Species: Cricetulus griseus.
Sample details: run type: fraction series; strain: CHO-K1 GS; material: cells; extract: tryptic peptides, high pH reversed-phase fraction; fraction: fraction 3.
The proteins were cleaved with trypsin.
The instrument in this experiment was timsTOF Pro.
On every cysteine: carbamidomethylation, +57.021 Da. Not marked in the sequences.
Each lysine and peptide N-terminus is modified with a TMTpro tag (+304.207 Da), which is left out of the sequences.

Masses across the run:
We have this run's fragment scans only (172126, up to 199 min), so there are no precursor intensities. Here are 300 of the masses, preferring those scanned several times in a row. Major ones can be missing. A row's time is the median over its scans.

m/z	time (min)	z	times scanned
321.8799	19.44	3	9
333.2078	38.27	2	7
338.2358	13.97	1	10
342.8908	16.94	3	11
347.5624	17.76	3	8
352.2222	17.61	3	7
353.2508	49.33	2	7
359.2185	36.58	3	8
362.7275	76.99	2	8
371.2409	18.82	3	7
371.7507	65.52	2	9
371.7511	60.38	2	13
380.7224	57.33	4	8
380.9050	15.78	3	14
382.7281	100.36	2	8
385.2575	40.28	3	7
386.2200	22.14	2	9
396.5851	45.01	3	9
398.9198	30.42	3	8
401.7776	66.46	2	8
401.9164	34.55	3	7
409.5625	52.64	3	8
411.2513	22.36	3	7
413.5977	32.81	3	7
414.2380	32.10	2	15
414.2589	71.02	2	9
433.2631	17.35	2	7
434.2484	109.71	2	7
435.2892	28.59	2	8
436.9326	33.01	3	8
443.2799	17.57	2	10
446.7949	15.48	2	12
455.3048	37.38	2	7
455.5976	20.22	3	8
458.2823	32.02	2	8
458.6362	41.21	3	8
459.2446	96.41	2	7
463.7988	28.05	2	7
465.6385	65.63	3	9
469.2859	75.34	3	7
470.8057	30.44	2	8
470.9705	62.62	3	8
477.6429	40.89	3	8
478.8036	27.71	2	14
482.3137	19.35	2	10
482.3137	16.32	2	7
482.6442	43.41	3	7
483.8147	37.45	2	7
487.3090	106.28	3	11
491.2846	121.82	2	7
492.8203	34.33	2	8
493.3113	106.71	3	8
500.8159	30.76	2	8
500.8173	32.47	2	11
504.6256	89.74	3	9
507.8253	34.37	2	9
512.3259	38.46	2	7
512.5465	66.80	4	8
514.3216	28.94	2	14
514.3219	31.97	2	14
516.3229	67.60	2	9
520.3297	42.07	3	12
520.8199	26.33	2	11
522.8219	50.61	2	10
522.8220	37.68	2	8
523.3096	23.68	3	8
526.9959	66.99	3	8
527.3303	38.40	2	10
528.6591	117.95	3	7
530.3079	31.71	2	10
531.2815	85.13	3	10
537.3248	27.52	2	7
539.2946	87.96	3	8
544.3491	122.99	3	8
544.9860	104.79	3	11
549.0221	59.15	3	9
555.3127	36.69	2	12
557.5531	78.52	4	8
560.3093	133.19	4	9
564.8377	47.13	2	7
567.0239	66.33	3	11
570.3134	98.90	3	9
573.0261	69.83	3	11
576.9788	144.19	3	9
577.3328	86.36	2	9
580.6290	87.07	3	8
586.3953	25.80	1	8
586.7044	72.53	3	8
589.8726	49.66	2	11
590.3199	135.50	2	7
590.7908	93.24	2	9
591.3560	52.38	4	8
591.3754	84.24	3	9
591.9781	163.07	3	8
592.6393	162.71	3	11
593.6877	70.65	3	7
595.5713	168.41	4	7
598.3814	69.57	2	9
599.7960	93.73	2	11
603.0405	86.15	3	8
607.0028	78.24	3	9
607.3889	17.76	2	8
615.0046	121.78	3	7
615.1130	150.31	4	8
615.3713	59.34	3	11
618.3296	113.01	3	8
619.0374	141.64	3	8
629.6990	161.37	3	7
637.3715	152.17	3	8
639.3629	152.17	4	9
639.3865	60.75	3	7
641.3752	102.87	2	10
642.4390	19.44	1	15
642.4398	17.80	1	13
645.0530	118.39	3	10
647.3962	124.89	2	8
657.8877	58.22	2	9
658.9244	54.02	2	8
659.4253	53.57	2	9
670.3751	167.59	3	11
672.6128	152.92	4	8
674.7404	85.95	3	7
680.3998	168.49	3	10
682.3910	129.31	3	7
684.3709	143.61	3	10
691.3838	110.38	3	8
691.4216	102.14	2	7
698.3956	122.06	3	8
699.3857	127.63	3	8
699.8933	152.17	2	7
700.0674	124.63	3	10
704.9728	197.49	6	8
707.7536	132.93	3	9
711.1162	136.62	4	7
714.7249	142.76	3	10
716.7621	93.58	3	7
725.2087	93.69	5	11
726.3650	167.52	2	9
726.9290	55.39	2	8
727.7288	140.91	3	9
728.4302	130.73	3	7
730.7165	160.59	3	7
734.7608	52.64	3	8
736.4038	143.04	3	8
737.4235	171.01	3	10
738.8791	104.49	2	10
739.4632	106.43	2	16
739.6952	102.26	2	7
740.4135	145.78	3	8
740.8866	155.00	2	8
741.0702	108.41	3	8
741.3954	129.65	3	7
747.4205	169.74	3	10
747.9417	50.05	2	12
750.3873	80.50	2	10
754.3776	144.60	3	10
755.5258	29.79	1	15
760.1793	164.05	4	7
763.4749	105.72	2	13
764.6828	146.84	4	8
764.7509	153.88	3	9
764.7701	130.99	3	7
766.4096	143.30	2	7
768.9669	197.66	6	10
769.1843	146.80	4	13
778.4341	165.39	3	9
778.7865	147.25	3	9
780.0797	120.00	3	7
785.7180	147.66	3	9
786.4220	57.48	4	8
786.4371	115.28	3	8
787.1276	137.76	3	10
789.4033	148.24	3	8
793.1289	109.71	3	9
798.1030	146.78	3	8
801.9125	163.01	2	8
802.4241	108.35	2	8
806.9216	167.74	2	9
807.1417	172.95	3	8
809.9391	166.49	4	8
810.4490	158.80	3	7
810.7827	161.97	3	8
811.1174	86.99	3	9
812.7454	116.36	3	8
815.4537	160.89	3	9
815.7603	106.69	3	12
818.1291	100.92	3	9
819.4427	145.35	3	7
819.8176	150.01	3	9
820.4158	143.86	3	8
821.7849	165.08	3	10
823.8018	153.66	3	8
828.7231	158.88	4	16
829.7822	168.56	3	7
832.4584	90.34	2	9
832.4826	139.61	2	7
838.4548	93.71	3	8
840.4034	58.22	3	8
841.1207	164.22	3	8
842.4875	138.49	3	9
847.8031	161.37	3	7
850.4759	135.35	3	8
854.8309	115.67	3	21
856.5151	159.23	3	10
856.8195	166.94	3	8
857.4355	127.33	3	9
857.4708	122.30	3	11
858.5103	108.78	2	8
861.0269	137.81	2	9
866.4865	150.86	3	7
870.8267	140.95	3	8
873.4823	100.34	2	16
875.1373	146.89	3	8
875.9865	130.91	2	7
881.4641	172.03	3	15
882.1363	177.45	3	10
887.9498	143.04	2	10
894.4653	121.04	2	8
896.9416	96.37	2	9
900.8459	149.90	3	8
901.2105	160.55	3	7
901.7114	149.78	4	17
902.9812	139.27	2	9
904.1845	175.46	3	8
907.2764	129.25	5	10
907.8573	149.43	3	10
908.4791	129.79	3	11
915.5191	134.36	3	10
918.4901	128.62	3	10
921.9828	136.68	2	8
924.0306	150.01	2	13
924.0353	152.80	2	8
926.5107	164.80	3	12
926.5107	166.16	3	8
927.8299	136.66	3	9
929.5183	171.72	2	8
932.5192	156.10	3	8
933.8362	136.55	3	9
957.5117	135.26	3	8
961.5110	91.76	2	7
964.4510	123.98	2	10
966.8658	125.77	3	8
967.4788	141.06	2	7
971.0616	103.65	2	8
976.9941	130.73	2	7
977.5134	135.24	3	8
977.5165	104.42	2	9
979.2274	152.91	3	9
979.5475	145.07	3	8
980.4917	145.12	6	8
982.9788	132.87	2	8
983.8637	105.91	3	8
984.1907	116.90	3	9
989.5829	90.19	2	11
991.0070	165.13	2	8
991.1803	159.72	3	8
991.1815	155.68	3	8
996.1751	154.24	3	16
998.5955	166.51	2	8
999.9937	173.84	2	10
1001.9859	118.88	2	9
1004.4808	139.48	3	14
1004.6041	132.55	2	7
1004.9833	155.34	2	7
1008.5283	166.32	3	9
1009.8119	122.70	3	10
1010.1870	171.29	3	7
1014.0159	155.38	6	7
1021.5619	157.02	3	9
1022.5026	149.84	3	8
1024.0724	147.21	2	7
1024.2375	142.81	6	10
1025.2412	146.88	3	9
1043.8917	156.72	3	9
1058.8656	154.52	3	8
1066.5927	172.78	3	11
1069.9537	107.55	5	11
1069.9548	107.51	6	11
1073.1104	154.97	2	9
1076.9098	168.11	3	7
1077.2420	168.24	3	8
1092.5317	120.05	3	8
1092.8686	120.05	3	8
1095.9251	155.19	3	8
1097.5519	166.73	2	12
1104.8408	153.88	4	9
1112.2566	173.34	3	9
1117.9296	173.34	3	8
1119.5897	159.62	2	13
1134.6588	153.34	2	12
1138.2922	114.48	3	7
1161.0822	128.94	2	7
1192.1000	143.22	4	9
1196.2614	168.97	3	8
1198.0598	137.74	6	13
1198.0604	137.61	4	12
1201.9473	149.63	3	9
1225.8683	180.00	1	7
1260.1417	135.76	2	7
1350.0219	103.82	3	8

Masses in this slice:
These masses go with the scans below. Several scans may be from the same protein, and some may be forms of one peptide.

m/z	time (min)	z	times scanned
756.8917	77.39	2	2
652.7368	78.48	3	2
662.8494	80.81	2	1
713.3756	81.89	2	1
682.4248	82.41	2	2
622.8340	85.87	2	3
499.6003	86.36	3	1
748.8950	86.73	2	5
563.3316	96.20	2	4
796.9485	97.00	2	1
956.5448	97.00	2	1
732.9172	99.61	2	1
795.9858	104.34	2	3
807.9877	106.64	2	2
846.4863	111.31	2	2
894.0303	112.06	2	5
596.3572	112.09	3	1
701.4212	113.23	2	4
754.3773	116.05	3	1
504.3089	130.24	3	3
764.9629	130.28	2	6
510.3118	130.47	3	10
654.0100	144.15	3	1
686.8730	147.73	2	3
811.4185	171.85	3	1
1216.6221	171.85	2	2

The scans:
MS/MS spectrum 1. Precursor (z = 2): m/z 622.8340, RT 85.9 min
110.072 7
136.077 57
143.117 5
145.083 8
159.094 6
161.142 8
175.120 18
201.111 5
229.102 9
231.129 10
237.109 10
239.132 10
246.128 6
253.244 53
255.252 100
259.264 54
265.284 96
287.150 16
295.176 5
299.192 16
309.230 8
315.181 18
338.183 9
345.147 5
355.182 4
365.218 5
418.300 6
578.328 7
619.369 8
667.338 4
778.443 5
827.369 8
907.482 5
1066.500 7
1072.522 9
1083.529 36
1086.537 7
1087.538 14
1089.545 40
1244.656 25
Ion assignments:
y1 +R: 175.120
y2 +Y: 338.183
y5 +LSE: 667.338
y6 +C: 827.369
b1 +I: 418.300
b2 +C: 578.328
b4 +LS: 778.443
b5 +E: 907.482
precursor: 1244.656
Imm-Y: 136.077
Leading candidate: ICLSEYR
Estimated confidence: 0.60
Alternatives: another sequence or form, probability 0.40

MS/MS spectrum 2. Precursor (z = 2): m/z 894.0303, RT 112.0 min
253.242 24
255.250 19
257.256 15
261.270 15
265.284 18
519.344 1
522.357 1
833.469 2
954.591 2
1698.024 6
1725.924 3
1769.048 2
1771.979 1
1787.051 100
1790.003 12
Ion assignments:
y2 +KA: 522.357
y6: 954.591
b2 +TI: 519.344
b5 +AQD: 833.469
b10: 1698.024
precursor: 1787.051
Leading candidate: TIAQDYGVLKA
Estimated confidence: 0.90

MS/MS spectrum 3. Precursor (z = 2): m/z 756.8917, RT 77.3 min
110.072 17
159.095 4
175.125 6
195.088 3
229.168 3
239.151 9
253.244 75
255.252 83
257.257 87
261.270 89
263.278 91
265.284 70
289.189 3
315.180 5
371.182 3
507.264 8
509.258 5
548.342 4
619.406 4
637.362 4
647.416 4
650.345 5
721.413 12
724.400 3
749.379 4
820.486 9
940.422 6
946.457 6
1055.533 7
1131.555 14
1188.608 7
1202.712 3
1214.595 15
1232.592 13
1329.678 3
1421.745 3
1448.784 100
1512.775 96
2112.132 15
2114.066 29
Ion assignments:
y4: 507.264
b3 +ATA: 548.342
b4 +V: 647.416
a4: 619.406
precursor: 1512.775
Leading candidate: ATAVM[+15.9949]PDGQFR
Estimated confidence: 0.90

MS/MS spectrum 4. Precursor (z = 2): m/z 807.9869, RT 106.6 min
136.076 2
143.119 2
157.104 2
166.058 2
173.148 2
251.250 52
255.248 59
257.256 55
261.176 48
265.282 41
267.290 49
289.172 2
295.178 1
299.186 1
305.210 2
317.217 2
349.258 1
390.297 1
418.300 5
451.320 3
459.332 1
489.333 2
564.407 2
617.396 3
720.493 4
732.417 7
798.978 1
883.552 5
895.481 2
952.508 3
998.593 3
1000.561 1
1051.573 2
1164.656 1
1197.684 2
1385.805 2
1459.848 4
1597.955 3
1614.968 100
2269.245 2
Ion assignments:
y1 +K: 451.320
y2 +L: 564.407
y4 +GV: 720.493
y5 +Y: 883.552
y6 +D: 998.593
y8 +AQ: 1197.684
b1 +I: 418.300
b2 +A: 489.333
b3 +Q: 617.396
b4 +D: 732.417
b5 +Y: 895.481
b6 +G: 952.508
b7 +V: 1051.573
b8 +L: 1164.656
a1: 390.297
precursor-H2O²⁺: 798.978
precursor: 1614.968
Imm-Y: 136.076
Leading candidate: IAQDYGVLK
Estimated confidence: 0.90

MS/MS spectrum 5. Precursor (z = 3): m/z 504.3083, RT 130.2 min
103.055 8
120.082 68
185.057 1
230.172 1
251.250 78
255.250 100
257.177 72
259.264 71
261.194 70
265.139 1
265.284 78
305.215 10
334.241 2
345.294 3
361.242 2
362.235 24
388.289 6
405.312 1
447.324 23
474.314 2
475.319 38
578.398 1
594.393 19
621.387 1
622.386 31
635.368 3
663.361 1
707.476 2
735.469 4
Ion assignments:
y3 +DD[-18.0106]K: 663.361
b1 +G: 362.235
b2 +L: 475.319
b3 +F: 622.386
b4 +I: 735.469
a1: 334.241
a2: 447.324
a3: 594.393
a4: 707.476
Imm-F: 120.082
whole tag: 305.215
Leading candidate: GLFIIDD[-18.0106]K
Estimated confidence: 0.45
Alternatives: GLFIID[-18.0106]DK, probability 0.45
The site of the modification is ambiguous.

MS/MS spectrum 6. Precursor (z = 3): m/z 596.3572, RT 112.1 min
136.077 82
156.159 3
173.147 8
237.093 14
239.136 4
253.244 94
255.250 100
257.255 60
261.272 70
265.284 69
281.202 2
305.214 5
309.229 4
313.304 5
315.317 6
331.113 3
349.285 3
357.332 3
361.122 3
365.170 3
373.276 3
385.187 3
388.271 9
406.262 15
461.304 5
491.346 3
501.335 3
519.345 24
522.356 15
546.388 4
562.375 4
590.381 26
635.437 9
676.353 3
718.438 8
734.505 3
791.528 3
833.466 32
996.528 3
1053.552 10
Same neutral mass as scan 2, in a different charge state and at about the same time. Recurring here: that scan's b2, b5 and y2.
Ion assignments:
y2 +KA: 522.356
y3 +L: 635.437
y4 +V: 734.505
y5 +G: 791.528
b1 +T: 406.262
b2 +I: 519.345
b3 +A: 590.381
b4 +Q: 718.438
b5 +D: 833.466
b6 +Y: 996.528
b7 +G: 1053.552
b2-H2O: 501.335
a2: 491.346
Imm-Y: 136.077
whole tag: 305.214
Leading candidate: TIAQDYGVLKA
Estimated confidence: 0.99

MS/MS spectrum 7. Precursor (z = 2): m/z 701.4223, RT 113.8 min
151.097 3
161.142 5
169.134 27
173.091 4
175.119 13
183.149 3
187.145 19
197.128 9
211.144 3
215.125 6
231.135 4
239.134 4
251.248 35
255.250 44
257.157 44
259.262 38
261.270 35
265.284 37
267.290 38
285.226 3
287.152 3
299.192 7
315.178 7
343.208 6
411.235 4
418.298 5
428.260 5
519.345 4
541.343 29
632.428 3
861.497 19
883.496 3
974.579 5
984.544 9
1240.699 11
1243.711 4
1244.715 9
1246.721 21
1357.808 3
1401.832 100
Ion assignments:
y1 +R: 175.119
y4 +PVG: 428.260
y5 +L: 541.343
y8 +IND: 883.496
y9 +T: 984.544
b1 +I: 418.298
b2 +T: 519.345
b3 +I: 632.428
b5 +ND: 861.497
b6 +L: 974.579
y4-NH3: 411.235
precursor: 1401.832
Leading candidate: ITINDLPVGR
Estimated confidence: 0.85
Alternatives: ITLNDLPVGR, probability 0.15
The sequence fits with Ile and with Leu.

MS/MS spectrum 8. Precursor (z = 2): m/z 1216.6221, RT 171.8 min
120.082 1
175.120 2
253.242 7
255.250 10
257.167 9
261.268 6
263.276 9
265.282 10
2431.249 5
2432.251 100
Ion assignments:
y1 +R: 175.120
precursor: 2432.251
Imm-F: 120.082
Leading candidate: PLDFTFVCPTEIIAFSDR
Estimated confidence: 0.60
Alternatives: another sequence or form, probability 0.40

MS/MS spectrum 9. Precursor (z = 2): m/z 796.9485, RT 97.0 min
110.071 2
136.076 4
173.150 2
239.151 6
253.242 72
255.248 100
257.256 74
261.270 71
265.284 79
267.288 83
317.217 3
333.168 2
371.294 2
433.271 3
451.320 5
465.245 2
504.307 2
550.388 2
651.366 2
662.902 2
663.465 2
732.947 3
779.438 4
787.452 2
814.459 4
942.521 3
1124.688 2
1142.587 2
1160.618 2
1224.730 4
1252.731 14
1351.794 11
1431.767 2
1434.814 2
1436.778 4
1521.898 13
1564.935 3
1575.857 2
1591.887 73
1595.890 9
Ion assignments:
y1 +K: 451.320
y4 +FTD: 814.459
y5 +Q: 942.521
y7 +AF: 1160.618
b1 +Q: 433.271
b2 +A: 504.307
b3 +F: 651.366
b4 +Q: 779.438
b7 +FTD: 1142.587
Leading candidate: QAFQFTDK
Estimated confidence: 0.60
Alternatives: another sequence or form, probability 0.40

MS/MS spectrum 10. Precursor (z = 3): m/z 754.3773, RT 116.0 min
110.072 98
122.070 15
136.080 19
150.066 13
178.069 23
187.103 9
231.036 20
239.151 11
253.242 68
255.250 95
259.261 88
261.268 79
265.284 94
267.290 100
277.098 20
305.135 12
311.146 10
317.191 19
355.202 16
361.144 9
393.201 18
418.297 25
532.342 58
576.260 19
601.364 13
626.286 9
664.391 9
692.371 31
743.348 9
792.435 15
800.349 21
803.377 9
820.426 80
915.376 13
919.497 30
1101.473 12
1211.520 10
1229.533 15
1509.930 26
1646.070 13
Ion assignments:
y4: 576.260
y6 +SH: 800.349
y7 +D: 915.376
y9 +SV: 1101.473
y11 +GA: 1229.533
b1 +L: 418.297
b2 +N: 532.342
b3 +C: 692.371
b4 +Q: 820.426
b5 +V: 919.497
y11-H2O: 1211.520
a4: 792.435
Imm-H: 110.072
Leading candidate: LNCQVIGASVDSHFCHL
Estimated confidence: 0.99

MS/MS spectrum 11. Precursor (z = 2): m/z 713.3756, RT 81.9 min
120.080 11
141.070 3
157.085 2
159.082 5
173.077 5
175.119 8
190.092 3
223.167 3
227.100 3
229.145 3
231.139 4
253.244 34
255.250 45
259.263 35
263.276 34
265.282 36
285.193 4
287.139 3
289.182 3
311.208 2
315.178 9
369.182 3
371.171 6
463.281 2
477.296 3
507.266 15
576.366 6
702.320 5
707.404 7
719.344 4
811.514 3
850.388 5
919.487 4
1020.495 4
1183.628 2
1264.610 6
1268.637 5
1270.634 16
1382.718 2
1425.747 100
Ion assignments:
y1 +R: 175.119
y4 +GQF: 507.266
y6 +PD: 719.344
y7 +M: 850.388
y9 +AV: 1020.495
b2 +TA: 477.296
b3 +V: 576.366
b4 +M: 707.404
b6 +PD: 919.487
y6-NH3: 702.320
precursor: 1425.747
Imm-F: 120.080
Leading candidate: TAVMPDGQFR
Estimated confidence: 0.99

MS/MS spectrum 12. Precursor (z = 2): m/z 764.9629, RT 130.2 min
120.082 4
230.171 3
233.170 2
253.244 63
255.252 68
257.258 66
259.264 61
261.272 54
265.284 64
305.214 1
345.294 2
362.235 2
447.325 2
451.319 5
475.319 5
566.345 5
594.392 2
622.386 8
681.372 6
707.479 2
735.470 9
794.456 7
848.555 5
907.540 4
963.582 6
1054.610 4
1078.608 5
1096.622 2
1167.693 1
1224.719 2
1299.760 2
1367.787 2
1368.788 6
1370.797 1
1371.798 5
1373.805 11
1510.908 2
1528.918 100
Ion assignments:
y1 +K: 451.319
y2 +D: 566.345
y3 +D: 681.372
y4 +I: 794.456
y5 +I: 907.540
y6 +F: 1054.610
y7 +L: 1167.693
b1 +G: 362.235
b2 +L: 475.319
b3 +F: 622.386
b4 +I: 735.470
b5 +I: 848.555
b6 +D: 963.582
b7 +D: 1078.608
a2: 447.325
a3: 594.392
a4: 707.479
precursor: 1528.918
Imm-F: 120.082
whole tag: 305.214
Leading candidate: GLFIIDDK
Estimated confidence: 0.90

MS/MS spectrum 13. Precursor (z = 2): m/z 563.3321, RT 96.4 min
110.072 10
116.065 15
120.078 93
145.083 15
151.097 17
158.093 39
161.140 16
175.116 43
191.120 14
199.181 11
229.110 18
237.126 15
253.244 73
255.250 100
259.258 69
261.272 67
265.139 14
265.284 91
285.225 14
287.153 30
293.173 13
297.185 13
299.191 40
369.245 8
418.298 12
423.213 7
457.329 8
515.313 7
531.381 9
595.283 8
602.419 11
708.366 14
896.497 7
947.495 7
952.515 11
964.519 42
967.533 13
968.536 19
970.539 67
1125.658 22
Ion assignments:
y1 +R: 175.116
y5: 595.283
y6 +I: 708.366
b1 +I: 418.298
b2 +I: 531.381
b3 +A: 602.419
y1-NH3: 158.093
precursor: 1125.658
Leading candidate: IIAFSDR
Estimated confidence: 0.95

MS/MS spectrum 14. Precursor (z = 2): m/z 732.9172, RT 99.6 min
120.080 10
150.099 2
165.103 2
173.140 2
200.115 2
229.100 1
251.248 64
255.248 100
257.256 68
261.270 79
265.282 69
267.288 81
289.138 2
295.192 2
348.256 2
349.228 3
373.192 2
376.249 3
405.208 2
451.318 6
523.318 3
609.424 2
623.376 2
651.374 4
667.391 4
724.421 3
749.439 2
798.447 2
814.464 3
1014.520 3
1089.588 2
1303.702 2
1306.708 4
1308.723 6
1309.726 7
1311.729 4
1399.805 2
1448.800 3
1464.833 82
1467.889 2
Ion assignments:
y1 +K: 451.318
y3 +TD: 667.391
y4 +F: 814.464
y6 +FQ: 1089.588
b1 +A: 376.249
b2 +F: 523.318
b3 +Q: 651.374
b4 +F: 798.447
b6 +TD: 1014.520
a1: 348.256
a3: 623.376
precursor: 1464.833
Imm-F: 120.080
Leading candidate: AFQFTDK
Estimated confidence: 0.70
Alternatives: another sequence or form, probability 0.30

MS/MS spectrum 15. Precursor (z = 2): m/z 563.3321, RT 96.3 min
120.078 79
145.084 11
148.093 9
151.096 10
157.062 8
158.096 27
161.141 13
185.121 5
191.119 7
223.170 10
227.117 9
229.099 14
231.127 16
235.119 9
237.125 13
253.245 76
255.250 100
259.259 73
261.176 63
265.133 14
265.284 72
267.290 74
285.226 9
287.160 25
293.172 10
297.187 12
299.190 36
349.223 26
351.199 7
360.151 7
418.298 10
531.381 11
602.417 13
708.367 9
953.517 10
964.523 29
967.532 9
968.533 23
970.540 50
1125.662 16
Ion assignments: no assignments
Leading candidate: none found

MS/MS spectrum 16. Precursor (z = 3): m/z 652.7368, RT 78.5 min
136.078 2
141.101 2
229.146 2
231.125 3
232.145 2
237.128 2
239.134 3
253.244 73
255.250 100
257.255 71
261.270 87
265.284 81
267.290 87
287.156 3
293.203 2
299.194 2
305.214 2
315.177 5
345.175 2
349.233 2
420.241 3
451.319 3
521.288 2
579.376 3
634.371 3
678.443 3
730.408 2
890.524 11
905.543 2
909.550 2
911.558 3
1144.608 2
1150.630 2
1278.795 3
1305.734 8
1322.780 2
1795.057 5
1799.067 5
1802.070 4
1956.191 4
Ion assignments:
y1 +K: 451.319
y2 +Q: 579.376
y3 +V: 678.443
y5 +PD: 890.524
b1 +D: 420.241
b2 +T: 521.288
b3 +I: 634.371
precursor: 1956.191
whole tag: 305.214
Leading candidate: DTIKPDVQK
Estimated confidence: 0.90

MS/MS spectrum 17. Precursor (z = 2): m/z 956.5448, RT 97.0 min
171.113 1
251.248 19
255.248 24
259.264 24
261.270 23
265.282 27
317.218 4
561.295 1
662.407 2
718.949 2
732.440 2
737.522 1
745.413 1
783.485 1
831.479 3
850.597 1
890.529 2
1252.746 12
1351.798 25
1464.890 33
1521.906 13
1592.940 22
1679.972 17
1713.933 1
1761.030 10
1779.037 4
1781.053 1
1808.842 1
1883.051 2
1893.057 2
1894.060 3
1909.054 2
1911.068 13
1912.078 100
Ion assignments:
y6: 561.295
b1 +K: 737.522
b2 +L: 850.597
b5 +NCQ: 1252.746
b6 +V: 1351.798
b7 +I: 1464.890
b8 +G: 1521.906
b9 +A: 1592.940
b10 +S: 1679.972
b11 +V: 1779.037
b10-H2O²⁺: 831.479
b11-H2O: 1761.030
precursor: 1912.078
Leading candidate: KLNCQVIGASVD
Estimated confidence: 0.99

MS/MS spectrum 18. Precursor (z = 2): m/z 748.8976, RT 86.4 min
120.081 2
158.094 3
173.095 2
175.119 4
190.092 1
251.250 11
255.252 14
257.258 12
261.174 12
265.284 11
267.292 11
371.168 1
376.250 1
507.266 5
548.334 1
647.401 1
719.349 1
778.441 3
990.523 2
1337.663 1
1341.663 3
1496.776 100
Against scan 3, the neutral mass is about 15.99 Da lighter. Shared peaks include that scan's b3, b4 and y4.
Ion assignments:
y1 +R: 175.119
y4 +GQF: 507.266
y6 +PD: 719.349
b1 +A: 376.250
b3 +TA: 548.334
b4 +V: 647.401
b5 +M: 778.441
b7 +PD: 990.523
y1-NH3: 158.094
precursor: 1496.776
Imm-F: 120.081
Leading candidate: ATAVMPDGQFR
Estimated confidence: 0.90

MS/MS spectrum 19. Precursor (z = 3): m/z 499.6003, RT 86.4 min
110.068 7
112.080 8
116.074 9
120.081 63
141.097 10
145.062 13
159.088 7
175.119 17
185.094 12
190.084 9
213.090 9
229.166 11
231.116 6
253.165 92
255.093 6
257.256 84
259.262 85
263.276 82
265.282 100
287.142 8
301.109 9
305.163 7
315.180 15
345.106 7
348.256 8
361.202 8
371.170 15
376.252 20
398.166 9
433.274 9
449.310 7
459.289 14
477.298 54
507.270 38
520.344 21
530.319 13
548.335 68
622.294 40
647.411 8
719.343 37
Same neutral mass as scan 18, at another charge and at about the same time. The peaks in common include that scan's b1, b3, b4, y1, y4 and y6.
Ion assignments:
y1 +R: 175.119
y4 +GQF: 507.270
y5 +D: 622.294
y6 +P: 719.343
b1 +A: 376.252
b2 +T: 477.298
b3 +A: 548.335
b4 +V: 647.411
y2-NH3: 305.163
b2-H2O: 459.289
b3-H2O: 530.319
a1: 348.256
a2: 449.310
a3: 520.344
int. PDGQ: 398.166
Imm-F: 120.081
Leading candidate: ATAVMPDGQFR
Estimated confidence: 0.99

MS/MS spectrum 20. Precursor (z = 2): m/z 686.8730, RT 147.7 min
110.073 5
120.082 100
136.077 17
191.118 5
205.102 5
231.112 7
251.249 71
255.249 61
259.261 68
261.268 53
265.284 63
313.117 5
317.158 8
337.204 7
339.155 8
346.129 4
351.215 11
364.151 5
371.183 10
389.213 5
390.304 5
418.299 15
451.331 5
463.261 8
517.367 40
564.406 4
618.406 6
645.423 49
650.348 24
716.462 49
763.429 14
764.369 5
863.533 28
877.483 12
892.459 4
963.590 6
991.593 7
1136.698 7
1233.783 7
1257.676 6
Ion assignments:
b1 +L: 418.299
b2 +V: 517.367
b3 +Q: 645.423
b4 +A: 716.462
b5 +F: 863.533
b6 +Q: 991.593
y3-H2O: 364.151
a1: 390.304
a6: 963.590
Imm-F: 120.082
Leading candidate: LVQAFQFTD
Estimated confidence: 0.99

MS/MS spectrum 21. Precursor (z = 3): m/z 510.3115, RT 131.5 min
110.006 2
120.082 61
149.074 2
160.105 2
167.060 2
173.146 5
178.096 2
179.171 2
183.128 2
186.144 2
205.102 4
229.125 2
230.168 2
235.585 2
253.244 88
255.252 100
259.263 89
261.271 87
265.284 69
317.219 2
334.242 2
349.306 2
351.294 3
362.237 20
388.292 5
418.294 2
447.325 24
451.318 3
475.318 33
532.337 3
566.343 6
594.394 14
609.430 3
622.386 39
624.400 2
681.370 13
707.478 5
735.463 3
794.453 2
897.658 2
The same neutral mass as scan 12, at another charge. Shared peaks include scan 12's b1, b2, b3, b4, y1, y2, y3 and y4.
Ion assignments:
y1 +K: 451.318
y2 +D: 566.343
y3 +D: 681.370
y4 +I: 794.453
b1 +G: 362.237
b2 +L: 475.318
b3 +F: 622.386
b4 +I: 735.463
a1: 334.242
a2: 447.325
a3: 594.394
a4: 707.478
Imm-F: 120.082
Leading candidate: GLFIIDDK
Estimated confidence: 0.99

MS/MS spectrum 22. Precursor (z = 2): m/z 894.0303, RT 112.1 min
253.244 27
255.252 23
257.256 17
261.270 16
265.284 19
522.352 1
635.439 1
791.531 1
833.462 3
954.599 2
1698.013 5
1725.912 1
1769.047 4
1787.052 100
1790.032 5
Same precursor as scan 2 and at about the same time. Shared peaks include that scan's b5, b10, y2 and y6.
Ion assignments:
y2 +KA: 522.352
y3 +L: 635.439
y5 +GV: 791.531
y6 +Y: 954.599
b5: 833.462
b10: 1698.013
precursor: 1787.052
Leading candidate: TIAQDYGVLKA
Estimated confidence: 0.90

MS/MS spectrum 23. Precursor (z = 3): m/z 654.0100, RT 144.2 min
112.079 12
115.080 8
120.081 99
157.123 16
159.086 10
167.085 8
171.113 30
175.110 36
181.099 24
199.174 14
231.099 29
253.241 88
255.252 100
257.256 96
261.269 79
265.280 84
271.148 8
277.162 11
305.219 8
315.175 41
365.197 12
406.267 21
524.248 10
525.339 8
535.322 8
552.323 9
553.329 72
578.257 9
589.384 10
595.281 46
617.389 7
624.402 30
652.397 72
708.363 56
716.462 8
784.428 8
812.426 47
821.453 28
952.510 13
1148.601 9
Ion assignments:
y4: 524.248
y5 +A: 595.281
y6 +I: 708.363
y7 +I: 821.453
y10 +PTE: 1148.601
b1 +T: 406.267
b2 +F: 553.329
b3 +V: 652.397
b4 +C: 812.426
y5-NH3: 578.257
b2-H2O: 535.322
a2: 525.339
a3: 624.402
a4: 784.428
int. TE: 231.099
Imm-F: 120.081
Leading candidate: TFVCPTEIIAFSDR
Estimated confidence: 0.99

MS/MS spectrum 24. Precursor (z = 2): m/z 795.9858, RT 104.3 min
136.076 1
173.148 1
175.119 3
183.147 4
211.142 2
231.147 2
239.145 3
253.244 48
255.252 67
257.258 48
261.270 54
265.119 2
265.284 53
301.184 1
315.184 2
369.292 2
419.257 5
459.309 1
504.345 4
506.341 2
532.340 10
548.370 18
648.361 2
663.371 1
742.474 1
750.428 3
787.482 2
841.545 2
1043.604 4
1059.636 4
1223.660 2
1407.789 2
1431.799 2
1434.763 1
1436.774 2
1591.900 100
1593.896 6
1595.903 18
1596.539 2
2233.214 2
Ion assignments:
y2 +PK: 548.370
y4 +SD: 750.428
y7 +PLV: 1059.636
b1 +N: 419.257
b2 +I: 532.340
b4 +PL: 742.474
b5 +V: 841.545
b7 +SD: 1043.604
a2: 504.345
precursor-NH3²⁺: 787.482
Leading candidate: NIPLVSDPK
Estimated confidence: 0.70
Alternatives: another sequence or form, probability 0.30

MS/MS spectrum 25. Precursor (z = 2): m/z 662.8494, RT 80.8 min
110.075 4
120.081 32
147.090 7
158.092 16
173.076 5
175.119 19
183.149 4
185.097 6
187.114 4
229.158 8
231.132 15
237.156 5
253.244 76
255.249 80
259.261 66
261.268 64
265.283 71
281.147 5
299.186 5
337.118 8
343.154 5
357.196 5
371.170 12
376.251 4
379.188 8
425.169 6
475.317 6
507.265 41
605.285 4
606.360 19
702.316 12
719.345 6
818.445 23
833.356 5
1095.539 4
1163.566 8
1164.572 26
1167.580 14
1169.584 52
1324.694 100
Relative to scan 11, the neutral mass is about 101.05 Da lighter. The peaks in common include scan 11's y1, y4 and y6. Shifted by that mass: scan 11's b2 to 376.251 (b1 here), b3 to 475.317 (b2 here), b4 to 606.360 (b3 here), b6 to 818.445 (b5 here).
Ion assignments:
y1 +R: 175.119
y4 +GQF: 507.265
y6 +PD: 719.345
b1 +A: 376.251
b2 +V: 475.317
b3 +M: 606.360
b5 +PD: 818.445
y1-NH3: 158.092
y6-NH3: 702.316
y7-NH3: 833.356
precursor: 1324.694
Imm-F: 120.081
Leading candidate: AVMPDGQFR
Estimated confidence: 0.99

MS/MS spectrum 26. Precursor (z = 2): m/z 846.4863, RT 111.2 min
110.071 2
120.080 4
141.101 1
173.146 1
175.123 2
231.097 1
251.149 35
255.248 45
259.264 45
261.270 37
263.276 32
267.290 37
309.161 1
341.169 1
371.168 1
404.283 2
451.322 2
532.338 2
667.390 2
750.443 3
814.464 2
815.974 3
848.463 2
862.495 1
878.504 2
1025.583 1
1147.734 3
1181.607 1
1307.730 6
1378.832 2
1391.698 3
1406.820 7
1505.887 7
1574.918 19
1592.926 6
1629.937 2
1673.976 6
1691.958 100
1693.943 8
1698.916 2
Ion assignments:
y1 +K: 451.322
y3 +TD: 667.390
y4 +F: 814.464
b1 +V: 404.283
b2 +Q: 532.338
b4 +AF: 750.443
b5 +Q: 878.504
b6 +F: 1025.583
precursor: 1691.958
Imm-F: 120.080
Leading candidate: VQAFQFTDK
Estimated confidence: 0.75
Alternatives: another sequence or form, probability 0.25

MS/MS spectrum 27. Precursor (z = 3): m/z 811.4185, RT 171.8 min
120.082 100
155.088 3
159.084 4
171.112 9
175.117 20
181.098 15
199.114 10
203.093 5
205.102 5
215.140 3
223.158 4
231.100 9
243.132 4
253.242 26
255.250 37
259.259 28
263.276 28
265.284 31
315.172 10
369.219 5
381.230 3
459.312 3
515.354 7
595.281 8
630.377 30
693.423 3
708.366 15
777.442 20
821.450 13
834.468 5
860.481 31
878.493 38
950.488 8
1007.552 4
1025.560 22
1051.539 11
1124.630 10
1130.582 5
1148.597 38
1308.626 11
Against scan 23, the neutral mass is about 472.23 Da heavier. Shared peaks include scan 23's y5, y6, y7 and y10. Moved by the same mass: scan 23's b1 to 878.493 (b5 here), b2 to 1025.560 (b6 here), b3 to 1124.630 (b7 here).
Ion assignments:
y1 +R: 175.117
y5: 595.281
y6 +I: 708.366
y7 +I: 821.450
y8 +E: 950.488
y9 +T: 1051.539
y10 +P: 1148.597
y11 +C: 1308.626
b2 +PL: 515.354
b3 +D: 630.377
b4 +F: 777.442
b5 +T: 878.493
b6 +F: 1025.560
b7 +V: 1124.630
y10-H2O: 1130.582
b5-H2O: 860.481
b6-H2O: 1007.552
int. EI-CO: 215.140
int. EI: 243.132
Imm-F: 120.082
Leading candidate: PLDFTFVCPTEIIAFSDR
Estimated confidence: 0.99

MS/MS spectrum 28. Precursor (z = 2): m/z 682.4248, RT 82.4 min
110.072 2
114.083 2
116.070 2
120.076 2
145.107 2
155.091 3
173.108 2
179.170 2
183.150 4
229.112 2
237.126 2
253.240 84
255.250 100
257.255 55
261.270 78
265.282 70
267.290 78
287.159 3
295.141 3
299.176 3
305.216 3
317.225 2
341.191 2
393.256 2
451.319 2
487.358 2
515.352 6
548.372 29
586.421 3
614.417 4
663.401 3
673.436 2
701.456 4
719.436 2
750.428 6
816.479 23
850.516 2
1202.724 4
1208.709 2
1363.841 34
Ion assignments:
y1 +K: 451.319
y2 +P: 548.372
y3 +D: 663.401
y4 +S: 750.428
b2 +PL: 515.352
b3 +V: 614.417
b4 +S: 701.456
b5 +D: 816.479
a2: 487.358
a3: 586.421
precursor: 1363.841
whole tag: 305.216
Leading candidate: PLVSDPK
Estimated confidence: 0.70
Alternatives: another sequence or form, probability 0.30

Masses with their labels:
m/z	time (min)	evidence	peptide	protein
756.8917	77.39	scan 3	ATAVM[+15.9949]PDGQFR	PRDX1
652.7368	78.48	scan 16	DTIKPDVQK	PRDX1
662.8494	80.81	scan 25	AVMPDGQFR	PRDX1
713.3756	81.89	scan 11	TAVMPDGQFR	PRDX1
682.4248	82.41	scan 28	PLVSDPK (uncertain)	PRDX1, if the peptide is right
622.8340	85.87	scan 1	ICLSEYR (uncertain)	PRDX1, if the peptide is right
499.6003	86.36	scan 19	ATAVMPDGQFR	PRDX1
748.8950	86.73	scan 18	ATAVMPDGQFR	PRDX1
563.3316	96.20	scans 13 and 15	IIAFSDR	PRDX1
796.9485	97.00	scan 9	QAFQFTDK (uncertain)	PRDX1, if the peptide is right
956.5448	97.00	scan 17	KLNCQVIGASVD	PRDX1
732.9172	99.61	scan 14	AFQFTDK (uncertain)	PRDX1, if the peptide is right
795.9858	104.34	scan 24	NIPLVSDPK (uncertain)	PRDX1, if the peptide is right
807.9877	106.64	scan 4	IAQDYGVLK	PRDX1
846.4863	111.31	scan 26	VQAFQFTDK (uncertain)	PRDX1, if the peptide is right
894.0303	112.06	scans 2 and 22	TIAQDYGVLKA	PRDX1
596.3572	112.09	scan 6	TIAQDYGVLKA	PRDX1
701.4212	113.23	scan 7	ITINDLPVGR	PRDX1
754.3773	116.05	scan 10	LNCQVIGASVDSHFCHL	PRDX1
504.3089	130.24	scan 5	GLFIIDD[-18.0106]K (site uncertain)	PRDX1
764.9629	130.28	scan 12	GLFIIDDK	PRDX1
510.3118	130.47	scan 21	GLFIIDDK	PRDX1
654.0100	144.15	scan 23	TFVCPTEIIAFSDR	PRDX1
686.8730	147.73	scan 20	LVQAFQFTD	PRDX1
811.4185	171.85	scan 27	PLDFTFVCPTEIIAFSDR	PRDX1
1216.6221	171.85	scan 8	PLDFTFVCPTEIIAFSDR (uncertain)	PRDX1, if the peptide is right

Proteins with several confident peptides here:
- Scans 2, 3, 4, 5, 6, 7, 10, 11, 12, 13, 16, 17, 18, 19, 20, 21, 22, 23, 25 and 27: 14 peptides of Peroxiredoxin-1 (PRDX1, Q9JKY1). These scans cover residues 17-27, 45-62, 68-85, 111-121, 129-136, 142-151, 159-167 and 182-190 of its 199 residues. Scans 1, 8, 9, 14, 24, 26 and 28 may belong here too.